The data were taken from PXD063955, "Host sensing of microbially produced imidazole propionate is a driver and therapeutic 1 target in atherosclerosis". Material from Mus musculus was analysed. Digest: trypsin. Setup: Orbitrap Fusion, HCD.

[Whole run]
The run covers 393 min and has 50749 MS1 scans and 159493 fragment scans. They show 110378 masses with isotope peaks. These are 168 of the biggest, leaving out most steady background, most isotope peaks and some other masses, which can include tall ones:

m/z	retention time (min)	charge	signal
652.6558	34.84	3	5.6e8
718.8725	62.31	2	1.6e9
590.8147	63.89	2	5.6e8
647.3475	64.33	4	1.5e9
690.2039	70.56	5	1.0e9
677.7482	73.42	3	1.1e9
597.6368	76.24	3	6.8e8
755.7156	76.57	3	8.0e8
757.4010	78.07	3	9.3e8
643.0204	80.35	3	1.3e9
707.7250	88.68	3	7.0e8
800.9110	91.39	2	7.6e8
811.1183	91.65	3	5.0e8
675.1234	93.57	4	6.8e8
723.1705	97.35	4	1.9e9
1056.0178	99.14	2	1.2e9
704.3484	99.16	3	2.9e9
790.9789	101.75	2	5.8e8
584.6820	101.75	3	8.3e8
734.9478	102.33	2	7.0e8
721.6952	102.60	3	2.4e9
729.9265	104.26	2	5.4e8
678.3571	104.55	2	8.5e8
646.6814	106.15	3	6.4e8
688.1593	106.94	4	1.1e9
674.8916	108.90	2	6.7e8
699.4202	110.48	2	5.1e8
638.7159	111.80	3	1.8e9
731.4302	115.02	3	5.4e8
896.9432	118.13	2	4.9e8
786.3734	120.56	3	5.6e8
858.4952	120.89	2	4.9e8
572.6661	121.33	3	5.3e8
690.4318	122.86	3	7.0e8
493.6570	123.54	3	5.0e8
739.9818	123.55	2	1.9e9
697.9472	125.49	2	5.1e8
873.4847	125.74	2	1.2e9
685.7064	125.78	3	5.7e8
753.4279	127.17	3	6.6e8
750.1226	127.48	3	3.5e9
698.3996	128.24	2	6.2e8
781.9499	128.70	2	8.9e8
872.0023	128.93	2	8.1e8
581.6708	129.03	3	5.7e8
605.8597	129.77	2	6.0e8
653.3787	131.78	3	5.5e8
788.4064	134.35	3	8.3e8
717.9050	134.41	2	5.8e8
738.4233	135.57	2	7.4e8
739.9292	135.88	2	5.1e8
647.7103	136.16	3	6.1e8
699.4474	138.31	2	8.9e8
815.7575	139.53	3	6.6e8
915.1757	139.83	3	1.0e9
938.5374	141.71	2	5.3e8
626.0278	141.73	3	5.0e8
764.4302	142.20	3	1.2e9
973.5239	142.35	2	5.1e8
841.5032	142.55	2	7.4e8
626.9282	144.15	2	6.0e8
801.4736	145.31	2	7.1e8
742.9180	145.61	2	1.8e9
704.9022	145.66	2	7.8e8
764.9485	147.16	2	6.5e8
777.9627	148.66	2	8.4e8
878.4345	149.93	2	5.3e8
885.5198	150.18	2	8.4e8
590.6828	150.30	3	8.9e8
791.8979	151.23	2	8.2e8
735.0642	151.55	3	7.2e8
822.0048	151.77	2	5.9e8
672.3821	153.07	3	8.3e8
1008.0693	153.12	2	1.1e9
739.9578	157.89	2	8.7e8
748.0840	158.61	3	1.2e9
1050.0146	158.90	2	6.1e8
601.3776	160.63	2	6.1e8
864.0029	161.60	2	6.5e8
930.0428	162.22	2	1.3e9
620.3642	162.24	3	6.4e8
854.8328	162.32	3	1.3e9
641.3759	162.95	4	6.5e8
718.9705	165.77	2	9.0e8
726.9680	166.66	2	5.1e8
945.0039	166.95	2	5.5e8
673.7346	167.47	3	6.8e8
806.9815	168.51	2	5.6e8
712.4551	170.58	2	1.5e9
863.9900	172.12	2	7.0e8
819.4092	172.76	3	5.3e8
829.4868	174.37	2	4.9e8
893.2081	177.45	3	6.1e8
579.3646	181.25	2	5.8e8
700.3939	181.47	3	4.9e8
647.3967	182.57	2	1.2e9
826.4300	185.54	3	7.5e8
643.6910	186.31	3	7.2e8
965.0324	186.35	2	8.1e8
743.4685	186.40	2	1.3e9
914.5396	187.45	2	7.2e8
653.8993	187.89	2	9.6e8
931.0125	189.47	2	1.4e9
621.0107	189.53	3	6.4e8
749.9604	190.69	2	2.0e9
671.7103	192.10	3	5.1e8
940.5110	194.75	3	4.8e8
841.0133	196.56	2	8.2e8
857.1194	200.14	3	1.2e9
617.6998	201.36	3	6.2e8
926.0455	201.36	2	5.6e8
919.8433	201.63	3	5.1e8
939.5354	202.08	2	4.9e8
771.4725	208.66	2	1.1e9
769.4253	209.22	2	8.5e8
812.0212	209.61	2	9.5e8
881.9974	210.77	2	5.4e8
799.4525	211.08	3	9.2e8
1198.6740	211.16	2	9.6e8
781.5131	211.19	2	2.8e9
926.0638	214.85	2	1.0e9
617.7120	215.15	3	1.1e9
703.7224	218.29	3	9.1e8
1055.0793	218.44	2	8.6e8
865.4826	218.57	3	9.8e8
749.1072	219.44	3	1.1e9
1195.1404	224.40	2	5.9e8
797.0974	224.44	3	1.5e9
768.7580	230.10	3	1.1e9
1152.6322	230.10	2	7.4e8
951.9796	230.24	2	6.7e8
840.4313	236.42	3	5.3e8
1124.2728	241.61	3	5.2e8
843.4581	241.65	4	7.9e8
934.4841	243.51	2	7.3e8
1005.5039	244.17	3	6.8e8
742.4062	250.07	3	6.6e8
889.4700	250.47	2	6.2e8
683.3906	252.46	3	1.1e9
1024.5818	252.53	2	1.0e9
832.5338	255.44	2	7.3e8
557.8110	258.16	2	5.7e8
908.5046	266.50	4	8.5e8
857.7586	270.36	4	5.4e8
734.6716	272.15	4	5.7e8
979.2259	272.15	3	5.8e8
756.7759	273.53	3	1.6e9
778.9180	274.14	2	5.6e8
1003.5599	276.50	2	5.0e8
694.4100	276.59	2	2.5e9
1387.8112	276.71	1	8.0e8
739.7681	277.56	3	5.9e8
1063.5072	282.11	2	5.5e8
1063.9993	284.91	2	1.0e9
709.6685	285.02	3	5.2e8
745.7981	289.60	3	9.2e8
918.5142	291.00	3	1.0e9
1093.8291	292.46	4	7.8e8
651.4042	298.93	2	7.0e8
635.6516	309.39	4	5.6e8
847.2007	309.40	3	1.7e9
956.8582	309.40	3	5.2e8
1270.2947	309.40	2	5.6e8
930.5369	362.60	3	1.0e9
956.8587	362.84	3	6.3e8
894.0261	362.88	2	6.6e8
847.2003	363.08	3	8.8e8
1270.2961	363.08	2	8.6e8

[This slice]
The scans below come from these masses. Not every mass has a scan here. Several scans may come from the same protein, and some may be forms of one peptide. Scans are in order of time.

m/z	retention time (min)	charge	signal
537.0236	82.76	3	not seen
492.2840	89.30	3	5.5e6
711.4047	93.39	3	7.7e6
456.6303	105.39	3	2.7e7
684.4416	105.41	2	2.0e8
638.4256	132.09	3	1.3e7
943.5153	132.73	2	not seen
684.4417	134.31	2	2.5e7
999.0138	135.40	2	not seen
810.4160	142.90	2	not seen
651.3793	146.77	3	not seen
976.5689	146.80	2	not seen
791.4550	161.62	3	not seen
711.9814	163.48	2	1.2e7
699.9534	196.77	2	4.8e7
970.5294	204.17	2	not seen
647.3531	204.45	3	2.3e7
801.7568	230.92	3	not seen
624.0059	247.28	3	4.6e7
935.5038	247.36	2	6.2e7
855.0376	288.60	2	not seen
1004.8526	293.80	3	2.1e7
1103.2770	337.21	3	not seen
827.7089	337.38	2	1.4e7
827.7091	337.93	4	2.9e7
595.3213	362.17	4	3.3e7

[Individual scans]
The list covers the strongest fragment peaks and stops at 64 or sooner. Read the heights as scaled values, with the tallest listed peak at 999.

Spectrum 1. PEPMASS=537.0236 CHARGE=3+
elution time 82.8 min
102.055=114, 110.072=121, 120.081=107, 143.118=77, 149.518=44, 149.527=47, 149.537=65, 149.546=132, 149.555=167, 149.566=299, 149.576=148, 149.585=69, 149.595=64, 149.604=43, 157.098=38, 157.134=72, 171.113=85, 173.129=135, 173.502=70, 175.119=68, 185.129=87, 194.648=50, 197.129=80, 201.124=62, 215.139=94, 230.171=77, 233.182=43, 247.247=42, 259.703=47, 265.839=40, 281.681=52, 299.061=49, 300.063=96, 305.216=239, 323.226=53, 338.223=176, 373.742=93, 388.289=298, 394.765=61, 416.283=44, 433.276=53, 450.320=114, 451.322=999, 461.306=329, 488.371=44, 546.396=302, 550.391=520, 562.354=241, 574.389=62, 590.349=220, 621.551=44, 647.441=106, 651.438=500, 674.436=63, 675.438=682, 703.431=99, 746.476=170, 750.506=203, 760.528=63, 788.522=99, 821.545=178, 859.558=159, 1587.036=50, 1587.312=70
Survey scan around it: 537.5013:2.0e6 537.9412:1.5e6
Candidates, best first:
1) IK[TMTpro]EIAVTVK[TMTpro] [0.99]
Peak annotations: 102.055 = immonium E | 143.118 = internal AV-CO | 157.134 = internal IA-CO | 171.113 = internal AV | 173.129 = internal VT-CO | 185.129 = internal IA | 201.124 = internal VT | 305.216 = cleaved tag | 338.223 = b3^2 | 394.765 = b4^2 | 451.322 = y1 | 546.396 = b2 | 550.391 = y2 | 562.354 = internal K[TMTpro]E | 647.441 = a3 | 651.438 = y3 | 675.438 = b3 | 746.476 = internal K[TMTpro]EIA | 750.506 = y4 | 760.528 = a4 | 788.522 = b4 | 821.545 = y5 | 859.558 = b5

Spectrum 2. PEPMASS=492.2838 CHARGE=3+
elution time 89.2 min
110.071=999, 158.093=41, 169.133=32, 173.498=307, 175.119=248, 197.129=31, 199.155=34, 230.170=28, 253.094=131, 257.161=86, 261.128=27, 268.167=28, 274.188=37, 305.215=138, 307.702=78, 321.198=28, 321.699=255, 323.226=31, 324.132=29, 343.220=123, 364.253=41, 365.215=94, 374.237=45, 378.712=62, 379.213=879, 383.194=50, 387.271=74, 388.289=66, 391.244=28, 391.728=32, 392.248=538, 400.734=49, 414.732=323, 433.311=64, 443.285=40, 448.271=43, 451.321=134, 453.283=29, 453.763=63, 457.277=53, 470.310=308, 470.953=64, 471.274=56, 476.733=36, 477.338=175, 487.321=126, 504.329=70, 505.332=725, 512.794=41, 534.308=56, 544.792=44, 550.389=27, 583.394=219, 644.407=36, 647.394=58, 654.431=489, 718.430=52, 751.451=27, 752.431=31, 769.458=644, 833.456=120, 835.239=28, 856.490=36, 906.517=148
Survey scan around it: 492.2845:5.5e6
Candidates, best first:
1) [TMTpro]-SLHDAIM[Oxidation]IVR [0.99]
Peak annotations: 110.071 = immonium H | 158.093 = y1-NH3 | 175.119 = y1 | 253.094 = internal HD | 257.161 = y2-NH3 | 261.128 = internal IM[Oxidation] | 274.188 = y2 | 305.215 = cleaved tag | 321.699 = b3^2 | 324.132 = internal HDA | 364.253 = a1 | 379.213 = b4^2 | 387.271 = y3 | 392.248 = b1 | 414.732 = b5^2 | 470.310 = y4-CH4SO | 470.953 = precursor-CH4SO^3 | 471.274 = b6^2 | 477.338 = a2 | 487.321 = b2-H2O | 505.332 = b2 | 534.308 = y4 | 544.792 = b7^2 | 583.394 = y5-CH4SO | 647.394 = y5 | 654.431 = y6-CH4SO | 718.430 = y6 | 769.458 = y7-CH4SO | 833.456 = y7 | 906.517 = y8-CH4SO

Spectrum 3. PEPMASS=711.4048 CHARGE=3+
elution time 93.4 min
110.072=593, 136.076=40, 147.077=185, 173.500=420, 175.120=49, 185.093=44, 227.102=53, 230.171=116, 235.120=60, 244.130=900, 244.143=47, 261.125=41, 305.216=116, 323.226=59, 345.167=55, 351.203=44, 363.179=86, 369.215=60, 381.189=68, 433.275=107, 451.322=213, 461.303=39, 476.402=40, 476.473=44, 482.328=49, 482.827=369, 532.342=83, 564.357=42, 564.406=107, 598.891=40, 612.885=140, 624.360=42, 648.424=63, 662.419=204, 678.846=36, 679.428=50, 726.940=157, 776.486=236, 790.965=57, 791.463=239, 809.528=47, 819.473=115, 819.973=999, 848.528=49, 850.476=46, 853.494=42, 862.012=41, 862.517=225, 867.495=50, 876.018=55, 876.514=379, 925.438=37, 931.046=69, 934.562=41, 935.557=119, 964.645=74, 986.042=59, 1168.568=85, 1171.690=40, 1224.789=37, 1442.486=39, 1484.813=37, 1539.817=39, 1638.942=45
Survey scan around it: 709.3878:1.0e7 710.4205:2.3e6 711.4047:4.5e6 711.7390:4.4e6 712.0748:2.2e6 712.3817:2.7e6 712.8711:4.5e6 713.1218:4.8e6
Candidates, best first:
1) [TMTpro]-QVK[TMTpro]PYVEEGLHPQ [0.99]
Peak annotations: 110.072 = immonium H | 136.076 = immonium Y | 147.077 = y1 | 227.102 = y2-NH3 | 235.120 = internal HP | 244.130 = y2 | 261.125 = internal PY | 305.216 = cleaved tag | 363.179 = y3-H2O | 381.189 = y3 | 433.275 = b1 | 482.827 = b3^2 | 532.342 = b2 | 612.885 = b5^2 | 662.419 = b6^2 | 726.940 = b7^2 | 791.463 = b8^2 | 819.973 = b9^2 | 850.476 = y12^2 | 876.514 = b10^2 | 964.645 = b3 | 1168.568 = y10 | 1638.942 = b9

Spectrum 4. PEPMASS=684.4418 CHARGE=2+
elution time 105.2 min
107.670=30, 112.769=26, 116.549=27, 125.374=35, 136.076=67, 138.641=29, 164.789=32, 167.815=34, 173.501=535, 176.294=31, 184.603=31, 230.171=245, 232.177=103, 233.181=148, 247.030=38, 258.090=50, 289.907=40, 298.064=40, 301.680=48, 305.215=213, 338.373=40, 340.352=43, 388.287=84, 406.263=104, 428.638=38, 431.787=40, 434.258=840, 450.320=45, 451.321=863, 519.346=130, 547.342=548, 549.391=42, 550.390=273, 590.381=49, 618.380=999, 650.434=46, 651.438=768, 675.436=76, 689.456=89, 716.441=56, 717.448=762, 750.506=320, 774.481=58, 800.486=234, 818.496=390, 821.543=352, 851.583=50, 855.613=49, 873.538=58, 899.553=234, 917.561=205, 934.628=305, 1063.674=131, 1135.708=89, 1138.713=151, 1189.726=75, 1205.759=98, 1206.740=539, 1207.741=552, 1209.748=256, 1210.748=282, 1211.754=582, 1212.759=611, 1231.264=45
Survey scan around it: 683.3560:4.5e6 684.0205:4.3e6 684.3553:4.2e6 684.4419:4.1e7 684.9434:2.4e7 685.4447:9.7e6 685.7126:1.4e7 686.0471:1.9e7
Relative to scan 1, this peptide measures about 241.18 Da lighter. The peaks in common include that scan's y1, y2, y3, y4 and y5. Moved by the same mass: that scan's b3 to 434.258 (b1 here), b4 to 547.342 (b2 here), b5 to 618.380 (b3 here).
Candidates, best first:
1) [TMTpro]-EIAVTVK[TMTpro] [0.99]
Peak annotations: 305.215 = cleaved tag | 406.263 = a1 | 434.258 = b1 | 451.321 = y1 | 519.346 = a2 | 547.342 = b2 | 550.390 = y2 | 590.381 = a3 | 618.380 = b3 | 651.438 = y3 | 675.436 = precursor-H2O^2 | 689.456 = a4 | 717.448 = b4 | 750.506 = y4 | 800.486 = b5-H2O | 818.496 = b5 | 821.543 = y5 | 899.553 = b6-H2O | 917.561 = b6 | 934.628 = y6

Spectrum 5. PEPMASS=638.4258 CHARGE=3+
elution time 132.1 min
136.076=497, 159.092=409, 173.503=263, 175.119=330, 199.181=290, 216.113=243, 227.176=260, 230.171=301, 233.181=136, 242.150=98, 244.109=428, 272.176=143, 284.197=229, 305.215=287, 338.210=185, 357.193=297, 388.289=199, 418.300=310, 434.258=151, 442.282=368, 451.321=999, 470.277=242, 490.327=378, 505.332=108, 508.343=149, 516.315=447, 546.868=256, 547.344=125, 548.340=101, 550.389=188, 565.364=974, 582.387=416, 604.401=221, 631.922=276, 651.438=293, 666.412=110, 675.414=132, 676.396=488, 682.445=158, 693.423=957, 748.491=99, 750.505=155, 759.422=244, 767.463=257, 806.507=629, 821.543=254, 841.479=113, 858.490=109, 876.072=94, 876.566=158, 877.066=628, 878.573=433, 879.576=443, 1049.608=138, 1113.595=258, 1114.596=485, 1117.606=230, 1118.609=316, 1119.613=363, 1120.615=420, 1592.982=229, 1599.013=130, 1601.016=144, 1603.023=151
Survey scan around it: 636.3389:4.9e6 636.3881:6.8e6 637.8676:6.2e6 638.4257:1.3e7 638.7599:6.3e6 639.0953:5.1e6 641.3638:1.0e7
Relative to scan 1, the neutral mass is about 304.21 Da heavier. Recurring here: scan 1's y1, y2, y3, y4 and y5. Moved by the same mass, divided by the ion's charge: that scan's b3^2 to 490.327, b4^2 to 546.868.
Candidates, best first:
1) [TMTpro]-IK[TMTpro]EIAVTVK[TMTpro] [0.98]
Peak annotations: 305.215 = cleaved tag | 418.300 = b1 | 451.321 = y1 | 490.327 = b3^2 | 546.868 = b4^2 | 550.389 = y2 | 582.387 = b5^2 | 631.922 = b6^2 | 651.438 = y3 | 682.445 = b7^2 | 748.491 = y8^2 | 750.505 = y4 | 821.543 = y5
Likely interfering peptide: [TMTpro]-ELPDVLER/2 at m/z 637.87, with 175.119 = y1 | 516.315 = y4 | 547.344 = b2 | 759.422 = b4 | 841.479 = y7 | 858.490 = b5

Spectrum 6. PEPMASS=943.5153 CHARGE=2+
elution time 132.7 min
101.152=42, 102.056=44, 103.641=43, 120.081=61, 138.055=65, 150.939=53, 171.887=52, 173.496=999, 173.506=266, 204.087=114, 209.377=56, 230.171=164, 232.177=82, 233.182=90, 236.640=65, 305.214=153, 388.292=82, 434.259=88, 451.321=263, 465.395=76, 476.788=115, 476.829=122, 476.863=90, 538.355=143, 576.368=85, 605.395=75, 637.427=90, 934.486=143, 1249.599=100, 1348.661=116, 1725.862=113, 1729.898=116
Candidates, best first:
1) [TMTpro]-EGLQSDWEVSK[TMTpro] [0.75]
Peak annotations: 102.056 = immonium E | 305.214 = cleaved tag | 434.259 = b1 | 451.321 = y1 | 538.355 = y2 | 576.368 = a3 | 637.427 = y3 | 934.486 = b6 | 1249.599 = b8 | 1348.661 = b9

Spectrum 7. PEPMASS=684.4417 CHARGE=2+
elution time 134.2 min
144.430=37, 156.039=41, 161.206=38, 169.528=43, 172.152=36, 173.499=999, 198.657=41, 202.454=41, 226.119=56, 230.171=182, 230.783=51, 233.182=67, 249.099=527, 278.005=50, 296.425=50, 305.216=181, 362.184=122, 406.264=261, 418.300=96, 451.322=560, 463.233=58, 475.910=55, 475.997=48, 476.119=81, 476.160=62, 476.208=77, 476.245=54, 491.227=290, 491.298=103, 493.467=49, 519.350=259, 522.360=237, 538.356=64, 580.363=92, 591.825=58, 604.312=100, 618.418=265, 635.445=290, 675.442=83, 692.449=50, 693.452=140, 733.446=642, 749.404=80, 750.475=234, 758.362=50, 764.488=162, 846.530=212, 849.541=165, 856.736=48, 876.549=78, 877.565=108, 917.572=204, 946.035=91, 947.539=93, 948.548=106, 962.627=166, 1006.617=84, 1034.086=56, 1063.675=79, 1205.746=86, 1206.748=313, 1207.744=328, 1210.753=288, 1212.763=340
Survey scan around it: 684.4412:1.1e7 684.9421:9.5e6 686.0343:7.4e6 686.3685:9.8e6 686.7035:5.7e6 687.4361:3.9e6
Candidates, best first:
1) [TMTpro]-TLVDIAK[TMTpro] [0.98]
Peak annotations: 305.216 = cleaved tag | 406.264 = b1 | 451.322 = y1 | 519.350 = b2 | 522.360 = y2 | 618.418 = b3 | 635.445 = y3 | 675.442 = precursor-H2O^2 | 733.446 = b4 | 750.475 = y4 | 846.530 = b5 | 849.541 = y5 | 917.572 = b6 | 962.627 = y6

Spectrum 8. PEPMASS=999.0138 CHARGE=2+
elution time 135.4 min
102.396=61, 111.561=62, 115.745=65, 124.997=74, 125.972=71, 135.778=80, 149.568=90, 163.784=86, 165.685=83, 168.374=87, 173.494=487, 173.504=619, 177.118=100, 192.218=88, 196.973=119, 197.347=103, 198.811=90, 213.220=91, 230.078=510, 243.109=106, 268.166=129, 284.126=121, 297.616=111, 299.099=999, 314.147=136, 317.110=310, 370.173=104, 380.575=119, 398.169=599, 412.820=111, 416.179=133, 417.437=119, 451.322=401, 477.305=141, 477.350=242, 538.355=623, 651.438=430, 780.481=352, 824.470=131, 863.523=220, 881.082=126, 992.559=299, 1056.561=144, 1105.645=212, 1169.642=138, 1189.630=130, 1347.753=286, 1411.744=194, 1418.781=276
Candidates, best first:
1) NDSVVAGGGAIEM[Oxidation]ELSK[TMTpro] [0.99]
Peak annotations: 230.078 = b2 | 243.109 = internal AGGG | 299.099 = b3-H2O | 317.110 = b3 | 398.169 = b4-H2O | 416.179 = b4 | 451.322 = y1 | 538.355 = y2 | 651.438 = y3 | 780.481 = y4 | 863.523 = y5-CH4SO | 992.559 = y6-CH4SO | 1056.561 = y6 | 1105.645 = y7-CH4SO | 1169.642 = y7 | 1347.753 = y11-CH4SO | 1411.744 = y11 | 1418.781 = y12-CH4SO

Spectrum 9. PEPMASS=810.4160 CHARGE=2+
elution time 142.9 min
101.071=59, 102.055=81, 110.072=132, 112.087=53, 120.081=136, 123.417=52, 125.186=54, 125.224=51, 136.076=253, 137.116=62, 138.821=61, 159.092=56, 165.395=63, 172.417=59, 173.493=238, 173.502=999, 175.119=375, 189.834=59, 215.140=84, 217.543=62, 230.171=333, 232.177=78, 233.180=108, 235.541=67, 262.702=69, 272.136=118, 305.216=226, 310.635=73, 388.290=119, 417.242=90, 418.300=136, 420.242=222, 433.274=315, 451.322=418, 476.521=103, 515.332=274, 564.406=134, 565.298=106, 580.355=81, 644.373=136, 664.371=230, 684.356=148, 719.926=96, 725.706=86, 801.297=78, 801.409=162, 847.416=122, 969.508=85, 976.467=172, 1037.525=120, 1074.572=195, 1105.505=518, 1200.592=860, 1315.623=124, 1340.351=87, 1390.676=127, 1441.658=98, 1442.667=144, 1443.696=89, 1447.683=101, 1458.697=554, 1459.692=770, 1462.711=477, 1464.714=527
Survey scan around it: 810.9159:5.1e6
Candidates, best first:
1) [TMTpro]-DYTYEELLNR [0.99]
Peak annotations: 102.055 = immonium E | 112.087 = immonium R-NH3 | 136.076 = immonium Y | 175.119 = y1 | 272.136 = y2-NH3 | 305.216 = cleaved tag | 420.242 = b1 | 515.332 = y4 | 565.298 = b2-H2O | 644.373 = y5 | 684.356 = b3 | 801.409 = precursor-H2O^2 | 847.416 = b4 | 976.467 = b5 | 1037.525 = y8 | 1105.505 = b6 | 1200.592 = y9

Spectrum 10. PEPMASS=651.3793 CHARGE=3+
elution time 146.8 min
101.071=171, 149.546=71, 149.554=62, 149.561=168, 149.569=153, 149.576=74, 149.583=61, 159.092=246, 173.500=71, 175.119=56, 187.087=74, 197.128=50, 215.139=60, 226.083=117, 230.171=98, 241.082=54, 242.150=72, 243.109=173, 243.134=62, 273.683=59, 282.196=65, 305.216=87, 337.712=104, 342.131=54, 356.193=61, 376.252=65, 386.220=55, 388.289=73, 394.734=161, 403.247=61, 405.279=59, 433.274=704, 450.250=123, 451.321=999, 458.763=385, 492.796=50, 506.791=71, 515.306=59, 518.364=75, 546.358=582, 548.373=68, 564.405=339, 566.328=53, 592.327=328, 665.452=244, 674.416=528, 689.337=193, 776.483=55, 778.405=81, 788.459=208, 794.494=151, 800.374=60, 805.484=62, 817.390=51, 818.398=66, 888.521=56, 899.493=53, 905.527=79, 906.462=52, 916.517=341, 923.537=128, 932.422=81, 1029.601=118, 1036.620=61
Candidates, best first:
1) [TMTpro]-QIQNQLEETLK[TMTpro] [0.99]
Peak annotations: 101.071 = immonium Q | 197.128 = internal TL-H2O | 215.139 = internal TL | 242.150 = internal IQ | 243.109 = internal QN | 243.134 = internal LE | 305.216 = cleaved tag | 356.193 = internal IQN | 405.279 = a1 | 433.274 = b1 | 451.321 = y1 | 518.364 = a2 | 546.358 = b2 | 564.405 = y2 | 665.452 = y3 | 674.416 = b3 | 776.483 = y4-H2O | 788.459 = b4 | 794.494 = y4 | 888.521 = a5 | 899.493 = b5-NH3 | 905.527 = y5-H2O | 916.517 = b5 | 923.537 = y5 | 1029.601 = b6 | 1036.620 = y6
Likely interfering peptide: [TMTpro]-ASEWQLDQPSWSGR/3 at m/z 650.99, with 175.119 = y1 | 592.327 = b3 | 689.337 = y6 | 778.405 = b4 | 817.390 = y7 | 906.462 = b5 | 932.422 = y8

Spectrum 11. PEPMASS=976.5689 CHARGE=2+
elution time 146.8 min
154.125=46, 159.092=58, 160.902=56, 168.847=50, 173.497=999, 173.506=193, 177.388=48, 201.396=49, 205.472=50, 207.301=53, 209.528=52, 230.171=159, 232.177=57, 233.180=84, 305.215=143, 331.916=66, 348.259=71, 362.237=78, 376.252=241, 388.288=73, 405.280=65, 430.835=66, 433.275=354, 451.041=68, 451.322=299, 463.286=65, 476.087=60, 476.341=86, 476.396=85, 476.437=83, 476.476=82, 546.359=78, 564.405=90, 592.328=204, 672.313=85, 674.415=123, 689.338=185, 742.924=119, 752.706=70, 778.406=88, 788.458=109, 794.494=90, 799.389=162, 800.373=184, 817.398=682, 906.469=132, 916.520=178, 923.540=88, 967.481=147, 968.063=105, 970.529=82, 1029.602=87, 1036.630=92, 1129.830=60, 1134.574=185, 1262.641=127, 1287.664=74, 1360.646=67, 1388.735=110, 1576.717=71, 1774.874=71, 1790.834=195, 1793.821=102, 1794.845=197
The same neutral mass as scan 10, at another charge and at about the same time. The peaks in common include that scan's b4, b5, b6, y1, y2, y4, y5 and y6.
Candidates, best first:
1) [TMTpro]-QIQNQLEETLK[TMTpro] [0.99]
Peak annotations: 305.215 = cleaved tag | 405.280 = a1 | 433.275 = b1 | 451.322 = y1 | 546.359 = b2 | 564.405 = y2 | 674.415 = b3 | 788.458 = b4 | 794.494 = y4 | 916.520 = b5 | 923.540 = y5 | 968.063 = precursor-NH3^2 | 1029.602 = b6 | 1036.630 = y6 | 1388.735 = b9

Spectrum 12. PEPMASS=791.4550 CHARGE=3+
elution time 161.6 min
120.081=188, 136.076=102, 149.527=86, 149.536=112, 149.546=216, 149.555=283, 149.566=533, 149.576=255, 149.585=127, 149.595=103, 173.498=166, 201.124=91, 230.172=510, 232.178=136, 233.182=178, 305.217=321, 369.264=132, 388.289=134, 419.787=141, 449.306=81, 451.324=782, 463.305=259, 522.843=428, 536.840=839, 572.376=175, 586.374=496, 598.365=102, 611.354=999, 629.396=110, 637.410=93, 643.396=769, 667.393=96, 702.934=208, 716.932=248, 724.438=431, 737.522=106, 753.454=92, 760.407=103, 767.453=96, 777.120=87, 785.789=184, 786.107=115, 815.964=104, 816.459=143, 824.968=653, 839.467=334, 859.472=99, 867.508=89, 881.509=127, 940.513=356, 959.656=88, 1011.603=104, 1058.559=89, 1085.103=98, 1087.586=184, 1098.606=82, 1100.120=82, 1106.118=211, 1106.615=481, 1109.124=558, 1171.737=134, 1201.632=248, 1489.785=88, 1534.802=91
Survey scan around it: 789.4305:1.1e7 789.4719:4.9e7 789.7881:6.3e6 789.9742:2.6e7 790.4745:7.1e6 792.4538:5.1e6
Candidates, best first:
1) [TMTpro]-K[TMTpro]TSFVNFTDIC[Carbamidomethyl]K[TMTpro] [0.99]
Peak annotations: 120.081 = immonium F | 305.217 = cleaved tag | 369.264 = b1^2 | 419.787 = b2^2 | 451.324 = y1 | 463.305 = b3^2 | 536.840 = b4^2 | 586.374 = b5^2 | 611.354 = y2 | 643.396 = b6^2 | 716.932 = b7^2 | 724.438 = y3 | 737.522 = b1 | 767.453 = b8^2 | 785.789 = precursor-NH3^3 | 815.964 = b9-H2O^2 | 816.459 = b9-NH3^2 | 824.968 = b9^2 | 839.467 = y4 | 881.509 = b10^2 | 940.513 = y5 | 1087.586 = y6 | 1171.737 = b5 | 1201.632 = y7 | 1534.802 = y10

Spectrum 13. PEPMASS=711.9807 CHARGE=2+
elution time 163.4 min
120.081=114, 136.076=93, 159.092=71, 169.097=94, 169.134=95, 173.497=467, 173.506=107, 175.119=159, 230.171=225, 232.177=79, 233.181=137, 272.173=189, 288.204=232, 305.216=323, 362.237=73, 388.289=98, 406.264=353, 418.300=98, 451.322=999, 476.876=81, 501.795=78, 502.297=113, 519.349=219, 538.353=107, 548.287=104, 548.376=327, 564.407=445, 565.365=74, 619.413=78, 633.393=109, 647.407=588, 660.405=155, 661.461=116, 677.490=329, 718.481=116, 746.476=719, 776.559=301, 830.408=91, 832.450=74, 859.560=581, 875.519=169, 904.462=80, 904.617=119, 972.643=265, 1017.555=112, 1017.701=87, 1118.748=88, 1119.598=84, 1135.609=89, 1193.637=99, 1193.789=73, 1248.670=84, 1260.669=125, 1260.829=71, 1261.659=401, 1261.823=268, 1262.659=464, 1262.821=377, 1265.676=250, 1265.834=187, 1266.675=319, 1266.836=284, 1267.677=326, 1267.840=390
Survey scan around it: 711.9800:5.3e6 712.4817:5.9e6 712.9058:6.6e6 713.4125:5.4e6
Candidates, best first:
1) [TMTpro]-TLQVLIK[TMTpro] [0.95]
Peak annotations: 305.216 = cleaved tag | 406.264 = b1 | 451.322 = y1 | 519.349 = b2 | 564.407 = y2 | 619.413 = a3 | 647.407 = b3 | 677.490 = y3 | 718.481 = a4 | 746.476 = b4 | 776.559 = y4 | 859.560 = b5 | 904.617 = y5 | 972.643 = b6 | 1017.701 = y6

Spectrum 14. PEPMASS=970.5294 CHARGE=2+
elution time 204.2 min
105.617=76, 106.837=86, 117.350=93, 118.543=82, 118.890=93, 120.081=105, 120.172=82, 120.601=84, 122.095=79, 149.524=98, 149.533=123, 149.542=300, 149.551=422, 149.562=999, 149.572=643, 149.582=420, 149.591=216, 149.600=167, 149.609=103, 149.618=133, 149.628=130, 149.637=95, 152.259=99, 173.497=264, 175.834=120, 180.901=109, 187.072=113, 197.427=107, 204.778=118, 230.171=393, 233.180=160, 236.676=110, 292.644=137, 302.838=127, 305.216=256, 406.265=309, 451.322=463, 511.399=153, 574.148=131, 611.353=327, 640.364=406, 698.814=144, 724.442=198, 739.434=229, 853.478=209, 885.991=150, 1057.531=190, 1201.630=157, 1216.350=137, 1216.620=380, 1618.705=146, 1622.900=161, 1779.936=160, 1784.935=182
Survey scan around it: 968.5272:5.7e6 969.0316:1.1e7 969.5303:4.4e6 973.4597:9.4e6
Relative to scan 12, this peptide measures about 432.30 Da lighter. Shared peaks include that scan's y1, y2, y3 and y7. Moved by the same mass: scan 12's b5 to 739.434 (b4 here).
Candidates, best first:
1) [TMTpro]-TSFVNFTDIC[Carbamidomethyl]K[TMTpro] [0.99]
Peak annotations: 120.081 = immonium F | 305.216 = cleaved tag | 406.265 = b1 | 451.322 = y1 | 611.353 = y2 | 640.364 = b3 | 724.442 = y3 | 739.434 = b4 | 853.478 = b5 | 1201.630 = y7 | 1216.620 = b8

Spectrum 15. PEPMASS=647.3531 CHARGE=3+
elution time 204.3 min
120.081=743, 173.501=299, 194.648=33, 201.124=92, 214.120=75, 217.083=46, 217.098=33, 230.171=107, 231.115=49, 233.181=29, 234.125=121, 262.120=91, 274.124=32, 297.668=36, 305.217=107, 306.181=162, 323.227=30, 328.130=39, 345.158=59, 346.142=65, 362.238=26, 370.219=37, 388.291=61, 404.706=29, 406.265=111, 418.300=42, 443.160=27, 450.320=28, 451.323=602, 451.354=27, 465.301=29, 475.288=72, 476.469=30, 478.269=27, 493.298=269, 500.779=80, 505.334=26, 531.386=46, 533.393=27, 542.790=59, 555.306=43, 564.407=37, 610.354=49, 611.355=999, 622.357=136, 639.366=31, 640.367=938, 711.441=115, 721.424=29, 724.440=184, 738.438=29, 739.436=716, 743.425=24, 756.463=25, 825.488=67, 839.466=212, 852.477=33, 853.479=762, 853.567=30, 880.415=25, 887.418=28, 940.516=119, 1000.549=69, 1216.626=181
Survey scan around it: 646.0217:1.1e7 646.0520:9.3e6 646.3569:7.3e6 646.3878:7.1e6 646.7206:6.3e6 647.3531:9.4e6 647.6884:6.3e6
The same neutral mass as scan 14, at another charge and at about the same time. Shared peaks include that scan's b1, b3, b4, b5, b8, y1, y2 and y3.
Candidates, best first:
1) [TMTpro]-TSFVNFTDIC[Carbamidomethyl]K[TMTpro] [0.99]
Peak annotations: 120.081 = immonium F | 214.120 = internal VN | 217.083 = internal TD | 234.125 = internal NF-CO | 262.120 = internal NF | 274.124 = internal IC[Carbamidomethyl] | 297.668 = y2-NH3^2 | 305.217 = cleaved tag | 306.181 = y2^2 | 406.265 = b1 | 451.323 = y1 | 465.301 = a2 | 475.288 = b2-H2O | 493.298 = b2 | 611.355 = y2 | 622.357 = b3-H2O | 640.367 = b3 | 711.441 = a4 | 721.424 = b4-H2O | 724.440 = y3 | 739.436 = b4 | 825.488 = a5 | 839.466 = y4 | 853.479 = b5 | 940.516 = y5 | 1000.549 = b6 | 1216.626 = b8

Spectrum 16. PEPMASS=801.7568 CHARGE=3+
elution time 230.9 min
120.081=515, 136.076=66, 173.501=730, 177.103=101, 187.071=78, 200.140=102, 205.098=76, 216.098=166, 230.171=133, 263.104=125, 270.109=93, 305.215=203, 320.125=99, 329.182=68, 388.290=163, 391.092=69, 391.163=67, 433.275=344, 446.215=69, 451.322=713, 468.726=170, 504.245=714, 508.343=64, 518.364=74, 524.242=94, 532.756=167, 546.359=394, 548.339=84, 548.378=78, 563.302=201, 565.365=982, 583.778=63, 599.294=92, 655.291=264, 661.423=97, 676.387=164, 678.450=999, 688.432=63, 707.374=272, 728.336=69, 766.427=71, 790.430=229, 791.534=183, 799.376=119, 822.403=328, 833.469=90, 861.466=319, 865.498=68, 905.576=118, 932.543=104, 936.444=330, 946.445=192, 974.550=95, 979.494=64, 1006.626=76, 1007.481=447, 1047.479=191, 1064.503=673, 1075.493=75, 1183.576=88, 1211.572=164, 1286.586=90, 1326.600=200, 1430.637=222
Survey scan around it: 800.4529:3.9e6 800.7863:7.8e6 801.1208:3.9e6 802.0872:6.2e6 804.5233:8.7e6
Candidates, best first:
1) [TMTpro]-QLC[Carbamidomethyl]DN[Deamidated]AGFDATNILNK[TMTpro] [0.55]
Peak annotations: 120.081 = immonium F | 177.103 = internal GF-CO | 187.071 = internal N[Deamidated]A | 205.098 = internal GF | 216.098 = internal TN | 263.104 = internal FD | 305.215 = cleaved tag | 320.125 = internal GFD | 329.182 = internal TNI | 391.092 = internal C[Carbamidomethyl]DN[Deamidated] | 391.163 = internal N[Deamidated]AGF | 433.275 = b1 | 451.322 = y1 | 518.364 = a2 | 546.359 = b2 | 548.339 = y2-NH3 | 565.365 = y2 | 661.423 = y3-NH3 | 678.450 = y3 | 791.534 = y4 | 905.576 = y5 | 936.444 = b5 | 979.494 = a6 | 1006.626 = y6 | 1007.481 = b6 | 1047.479 = b7-NH3 | 1064.503 = b7 | 1183.576 = a8 | 1211.572 = b8 | 1326.600 = b9

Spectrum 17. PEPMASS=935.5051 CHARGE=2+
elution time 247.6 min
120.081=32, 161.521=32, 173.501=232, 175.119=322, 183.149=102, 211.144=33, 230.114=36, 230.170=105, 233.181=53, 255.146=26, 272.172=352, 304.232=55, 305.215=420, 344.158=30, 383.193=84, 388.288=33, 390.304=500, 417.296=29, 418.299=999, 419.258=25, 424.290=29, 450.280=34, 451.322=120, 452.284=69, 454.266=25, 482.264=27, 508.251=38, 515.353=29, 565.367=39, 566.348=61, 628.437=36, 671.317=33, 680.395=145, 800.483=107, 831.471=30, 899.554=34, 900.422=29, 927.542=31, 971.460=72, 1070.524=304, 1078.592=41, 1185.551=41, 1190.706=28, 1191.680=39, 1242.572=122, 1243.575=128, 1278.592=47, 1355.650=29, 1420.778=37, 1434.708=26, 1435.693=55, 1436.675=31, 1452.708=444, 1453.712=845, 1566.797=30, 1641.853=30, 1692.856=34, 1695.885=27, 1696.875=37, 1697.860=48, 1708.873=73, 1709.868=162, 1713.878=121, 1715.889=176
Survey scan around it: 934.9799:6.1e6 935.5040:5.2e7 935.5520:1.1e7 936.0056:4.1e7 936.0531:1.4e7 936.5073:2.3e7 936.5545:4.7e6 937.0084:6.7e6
Candidates, best first:
1) [TMTpro]-LPIGDVATQYFADR [0.99]
Peak annotations: 120.081 = immonium F | 175.119 = y1 | 183.149 = internal PI-CO | 211.144 = internal PI | 230.114 = internal TQ | 305.215 = cleaved tag | 344.158 = y3-NH3 | 383.193 = internal PIGD | 390.304 = a1 | 418.299 = b1 | 482.264 = internal PIGDV | 508.251 = y4 | 515.353 = b2 | 628.437 = b3 | 671.317 = y5 | 800.483 = b5 | 899.554 = b6 | 900.422 = y7 | 971.460 = y8 | 1070.524 = y9 | 1185.551 = y10 | 1242.572 = y11 | 1243.575 = y11+i | 1355.650 = y12 | 1434.708 = y13-H2O | 1435.693 = y13-NH3 | 1452.708 = y13 | 1695.885 = b13 | 1696.875 = b13+i

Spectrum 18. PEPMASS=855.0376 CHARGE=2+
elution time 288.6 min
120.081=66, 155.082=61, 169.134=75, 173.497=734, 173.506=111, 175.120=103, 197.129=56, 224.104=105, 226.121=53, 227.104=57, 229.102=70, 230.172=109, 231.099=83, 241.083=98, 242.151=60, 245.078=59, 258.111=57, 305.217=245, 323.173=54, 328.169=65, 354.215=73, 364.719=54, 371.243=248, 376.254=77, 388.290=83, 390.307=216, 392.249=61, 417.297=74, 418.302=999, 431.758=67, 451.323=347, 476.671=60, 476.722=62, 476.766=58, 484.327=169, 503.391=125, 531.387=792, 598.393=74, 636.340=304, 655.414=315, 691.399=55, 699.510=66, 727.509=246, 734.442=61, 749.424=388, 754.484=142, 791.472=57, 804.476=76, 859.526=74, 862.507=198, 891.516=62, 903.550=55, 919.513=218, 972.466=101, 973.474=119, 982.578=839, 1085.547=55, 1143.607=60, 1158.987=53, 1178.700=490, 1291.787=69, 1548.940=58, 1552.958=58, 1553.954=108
Candidates, best first:
1) [TMTpro]-LIPVPMVGFK[TMTpro] [0.99]
Peak annotations: 120.081 = immonium F | 169.134 = internal PV-CO | 197.129 = internal PV | 229.102 = internal PM | 305.217 = cleaved tag | 328.169 = internal VPM | 390.307 = a1 | 418.302 = b1 | 451.323 = y1 | 503.391 = a2 | 531.387 = b2 | 598.393 = y2 | 655.414 = y3 | 699.510 = a4 | 727.509 = b4 | 754.484 = y4 | 982.578 = y6 | 1178.700 = y8 | 1291.787 = y9

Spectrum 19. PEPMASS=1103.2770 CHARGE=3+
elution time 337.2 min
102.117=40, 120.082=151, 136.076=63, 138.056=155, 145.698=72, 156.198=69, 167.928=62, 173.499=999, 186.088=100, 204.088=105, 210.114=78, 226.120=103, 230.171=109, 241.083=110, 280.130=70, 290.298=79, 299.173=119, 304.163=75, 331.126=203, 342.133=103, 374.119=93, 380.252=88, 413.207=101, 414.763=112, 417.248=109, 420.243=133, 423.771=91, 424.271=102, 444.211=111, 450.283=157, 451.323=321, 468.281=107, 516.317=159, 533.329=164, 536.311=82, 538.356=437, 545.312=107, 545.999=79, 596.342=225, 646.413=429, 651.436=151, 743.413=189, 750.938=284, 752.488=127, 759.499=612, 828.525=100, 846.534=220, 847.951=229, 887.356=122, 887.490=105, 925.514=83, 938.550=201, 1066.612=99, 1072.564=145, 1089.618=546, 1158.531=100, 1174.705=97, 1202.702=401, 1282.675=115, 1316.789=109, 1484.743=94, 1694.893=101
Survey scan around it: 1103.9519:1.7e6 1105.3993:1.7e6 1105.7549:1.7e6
Candidates, best first:
1) [TMTpro]-LDIISEDISELQK[TMTpro]NQTTTM[Oxidation]AK[TMTpro] isolated at M+1 [0.25]
2) [TMTpro]-LDIISEDISELQK[TMTpro]N[Deamidated]QTTTM[Oxidation]AK[TMTpro] [0.25]
3) [TMTpro]-LDIISEDISELQ[Deamidated]K[TMTpro]NQTTTM[Oxidation]AK[TMTpro] [0.15]
4) [TMTpro]-LDIISEDISELQK[TMTpro]NQ[Deamidated]TTTM[Oxidation]AK[TMTpro] [0.15]
Either deamidation, or the instrument picked a heavier isotope.
Peak annotations, taking the likeliest candidate: 451.323 = y1 | 533.329 = b2 | 646.413 = b3 | 759.499 = b4 | 828.525 = b5-H2O | 846.534 = b5 | 925.514 = y19^3

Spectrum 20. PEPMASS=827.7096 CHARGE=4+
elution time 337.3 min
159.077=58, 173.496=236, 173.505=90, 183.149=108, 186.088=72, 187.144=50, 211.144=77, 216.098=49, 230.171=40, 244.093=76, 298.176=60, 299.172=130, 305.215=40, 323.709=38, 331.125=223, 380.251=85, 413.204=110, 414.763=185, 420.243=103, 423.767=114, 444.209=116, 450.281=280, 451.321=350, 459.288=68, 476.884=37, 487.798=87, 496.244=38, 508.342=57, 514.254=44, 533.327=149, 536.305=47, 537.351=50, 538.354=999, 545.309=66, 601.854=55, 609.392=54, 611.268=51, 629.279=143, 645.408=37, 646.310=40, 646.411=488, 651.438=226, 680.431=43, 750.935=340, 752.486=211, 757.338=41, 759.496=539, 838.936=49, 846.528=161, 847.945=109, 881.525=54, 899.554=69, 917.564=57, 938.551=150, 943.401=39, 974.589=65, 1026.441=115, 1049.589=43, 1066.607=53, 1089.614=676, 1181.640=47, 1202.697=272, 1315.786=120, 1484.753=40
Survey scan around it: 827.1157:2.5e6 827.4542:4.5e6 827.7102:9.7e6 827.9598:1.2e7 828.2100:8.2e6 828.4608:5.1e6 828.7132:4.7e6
Candidates, best first:
1) [TMTpro]-LDIISEDISELQK[TMTpro]N[Deamidated]QTTTM[Oxidation]AK[TMTpro] [0.40]
2) [TMTpro]-LDIISEDISELQK[TMTpro]NQTTTM[Oxidation]AK[TMTpro] isolated at M+1 [0.20]
3) [TMTpro]-LDIISEDISELQK[TMTpro]NQ[Deamidated]TTTM[Oxidation]AK[TMTpro] [0.10]
4) [TMTpro]-LDIISEDISELQ[Deamidated]K[TMTpro]NQTTTM[Oxidation]AK[TMTpro] [0.10]
Either deamidation, or the instrument picked a heavier isotope.
Peak annotations, taking the likeliest candidate: 305.215 = cleaved tag | 451.321 = y1 | 533.327 = b2 | 646.411 = b3 | 759.496 = b4 | 846.528 = b5

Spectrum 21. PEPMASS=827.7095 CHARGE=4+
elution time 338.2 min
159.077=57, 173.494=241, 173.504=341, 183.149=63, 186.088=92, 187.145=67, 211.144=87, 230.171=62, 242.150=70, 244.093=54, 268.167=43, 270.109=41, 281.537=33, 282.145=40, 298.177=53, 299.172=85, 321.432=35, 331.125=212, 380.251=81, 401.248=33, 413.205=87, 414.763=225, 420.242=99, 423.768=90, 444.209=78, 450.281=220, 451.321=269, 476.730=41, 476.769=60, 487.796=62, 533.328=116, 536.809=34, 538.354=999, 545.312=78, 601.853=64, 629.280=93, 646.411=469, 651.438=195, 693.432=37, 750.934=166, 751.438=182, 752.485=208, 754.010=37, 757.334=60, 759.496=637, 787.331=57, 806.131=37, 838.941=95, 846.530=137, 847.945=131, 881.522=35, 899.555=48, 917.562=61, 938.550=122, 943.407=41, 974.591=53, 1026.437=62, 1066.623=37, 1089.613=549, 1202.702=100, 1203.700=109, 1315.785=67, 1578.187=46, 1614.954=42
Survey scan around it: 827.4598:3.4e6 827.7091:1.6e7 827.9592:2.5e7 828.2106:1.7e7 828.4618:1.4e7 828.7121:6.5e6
Candidates, best first:
1) [TMTpro]-LDIISEDISELQK[TMTpro]N[Deamidated]QTTTM[Oxidation]AK[TMTpro] [0.40]
2) [TMTpro]-LDIISEDISELQK[TMTpro]NQTTTM[Oxidation]AK[TMTpro] isolated at M+1 [0.20]
3) [TMTpro]-LDIISEDISELQ[Deamidated]K[TMTpro]NQTTTM[Oxidation]AK[TMTpro] [0.10]
4) [TMTpro]-LDIISEDISELQK[TMTpro]NQ[Deamidated]TTTM[Oxidation]AK[TMTpro] [0.10]
Either deamidation, or the instrument picked a heavier isotope.
Peak annotations, taking the likeliest candidate: 451.321 = y1 | 533.328 = b2 | 646.411 = b3 | 759.496 = b4 | 846.530 = b5

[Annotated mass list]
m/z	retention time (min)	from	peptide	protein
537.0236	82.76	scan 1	IK[TMTpro]EIAVTVK[TMTpro]	Cct7
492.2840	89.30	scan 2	[TMTpro]-SLHDAIM[Oxidation]IVR	Cct7
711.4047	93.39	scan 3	[TMTpro]-QVK[TMTpro]PYVEEGLHPQ	Cct7
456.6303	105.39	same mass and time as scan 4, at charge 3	[TMTpro]-EIAVTVK[TMTpro]	Cct7
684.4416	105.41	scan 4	[TMTpro]-EIAVTVK[TMTpro]	Cct7
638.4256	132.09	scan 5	[TMTpro]-IK[TMTpro]EIAVTVK[TMTpro]	Cct7
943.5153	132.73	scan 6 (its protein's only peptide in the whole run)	[TMTpro]-EGLQSDWEVSK[TMTpro] (uncertain)	Cdh17, if the peptide is right (rests on one peptide)
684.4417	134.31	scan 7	[TMTpro]-TLVDIAK[TMTpro]	Cct7 (or a close relative)
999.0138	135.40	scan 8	NDSVVAGGGAIEM[Oxidation]ELSK[TMTpro]	Cct7
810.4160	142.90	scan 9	[TMTpro]-DYTYEELLNR	Eif2s2
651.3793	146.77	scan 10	[TMTpro]-QIQNQLEETLK[TMTpro]	Baiap2
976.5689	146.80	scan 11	[TMTpro]-QIQNQLEETLK[TMTpro]	Baiap2
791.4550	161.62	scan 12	[TMTpro]-K[TMTpro]TSFVNFTDIC[Carbamidomethyl]K[TMTpro]	Eif2s2
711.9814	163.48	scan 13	[TMTpro]-TLQVLIK[TMTpro]	Nup54 (or a close relative)
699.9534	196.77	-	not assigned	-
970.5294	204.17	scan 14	[TMTpro]-TSFVNFTDIC[Carbamidomethyl]K[TMTpro]	Eif2s2
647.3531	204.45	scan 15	[TMTpro]-TSFVNFTDIC[Carbamidomethyl]K[TMTpro]	Eif2s2
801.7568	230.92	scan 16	[TMTpro]-QLC[Carbamidomethyl]DN[Deamidated]AGFDATNILNK[TMTpro] (uncertain)	Cct7, if the peptide is right
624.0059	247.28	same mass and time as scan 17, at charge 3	[TMTpro]-LPIGDVATQYFADR	Cct7
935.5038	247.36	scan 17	[TMTpro]-LPIGDVATQYFADR	Cct7
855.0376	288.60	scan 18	[TMTpro]-LIPVPMVGFK[TMTpro]	Nup54
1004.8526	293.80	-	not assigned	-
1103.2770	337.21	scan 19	[TMTpro]-LDIISEDISELQK[TMTpro]NQTTTM[Oxidation]AK[TMTpro] isolated at M+1 (only a guess)	Nup54, if the peptide is right
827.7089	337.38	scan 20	[TMTpro]-LDIISEDISELQK[TMTpro]N[Deamidated]QTTTM[Oxidation]AK[TMTpro] (uncertain)	Nup54
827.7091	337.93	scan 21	[TMTpro]-LDIISEDISELQK[TMTpro]N[Deamidated]QTTTM[Oxidation]AK[TMTpro] (uncertain)	Nup54
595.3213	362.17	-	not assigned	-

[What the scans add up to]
- Scans 1, 2, 3, 4, 5, 7, 8 and 17: 7 peptides of T-complex protein 1 subunit eta (Cct7, P80313). These scans cover residues 78-84, 107-119, 136-144, 293-306, 388-397 and 402-418 of its 544 residues. 1 of the peptides could also come from a close relative. Scan 16 may belong here too.
- Scans 9, 12, 14 and 15: 3 peptides of Eukaryotic translation initiation factor 2 subunit 2 (Eif2s2, Q99L45). These scans cover residues 171-180 and 214-225 of its 331 residues.
- Scans 13, 18, 20 and 21: 3 peptides of Nuclear pore complex protein Nup54 (Nup54, Q8BTS4). These scans cover residues 325-334, 354-374 and 389-395 of its 510 residues. 1 of the peptides could also come from a close relative. Scan 19 may belong here too.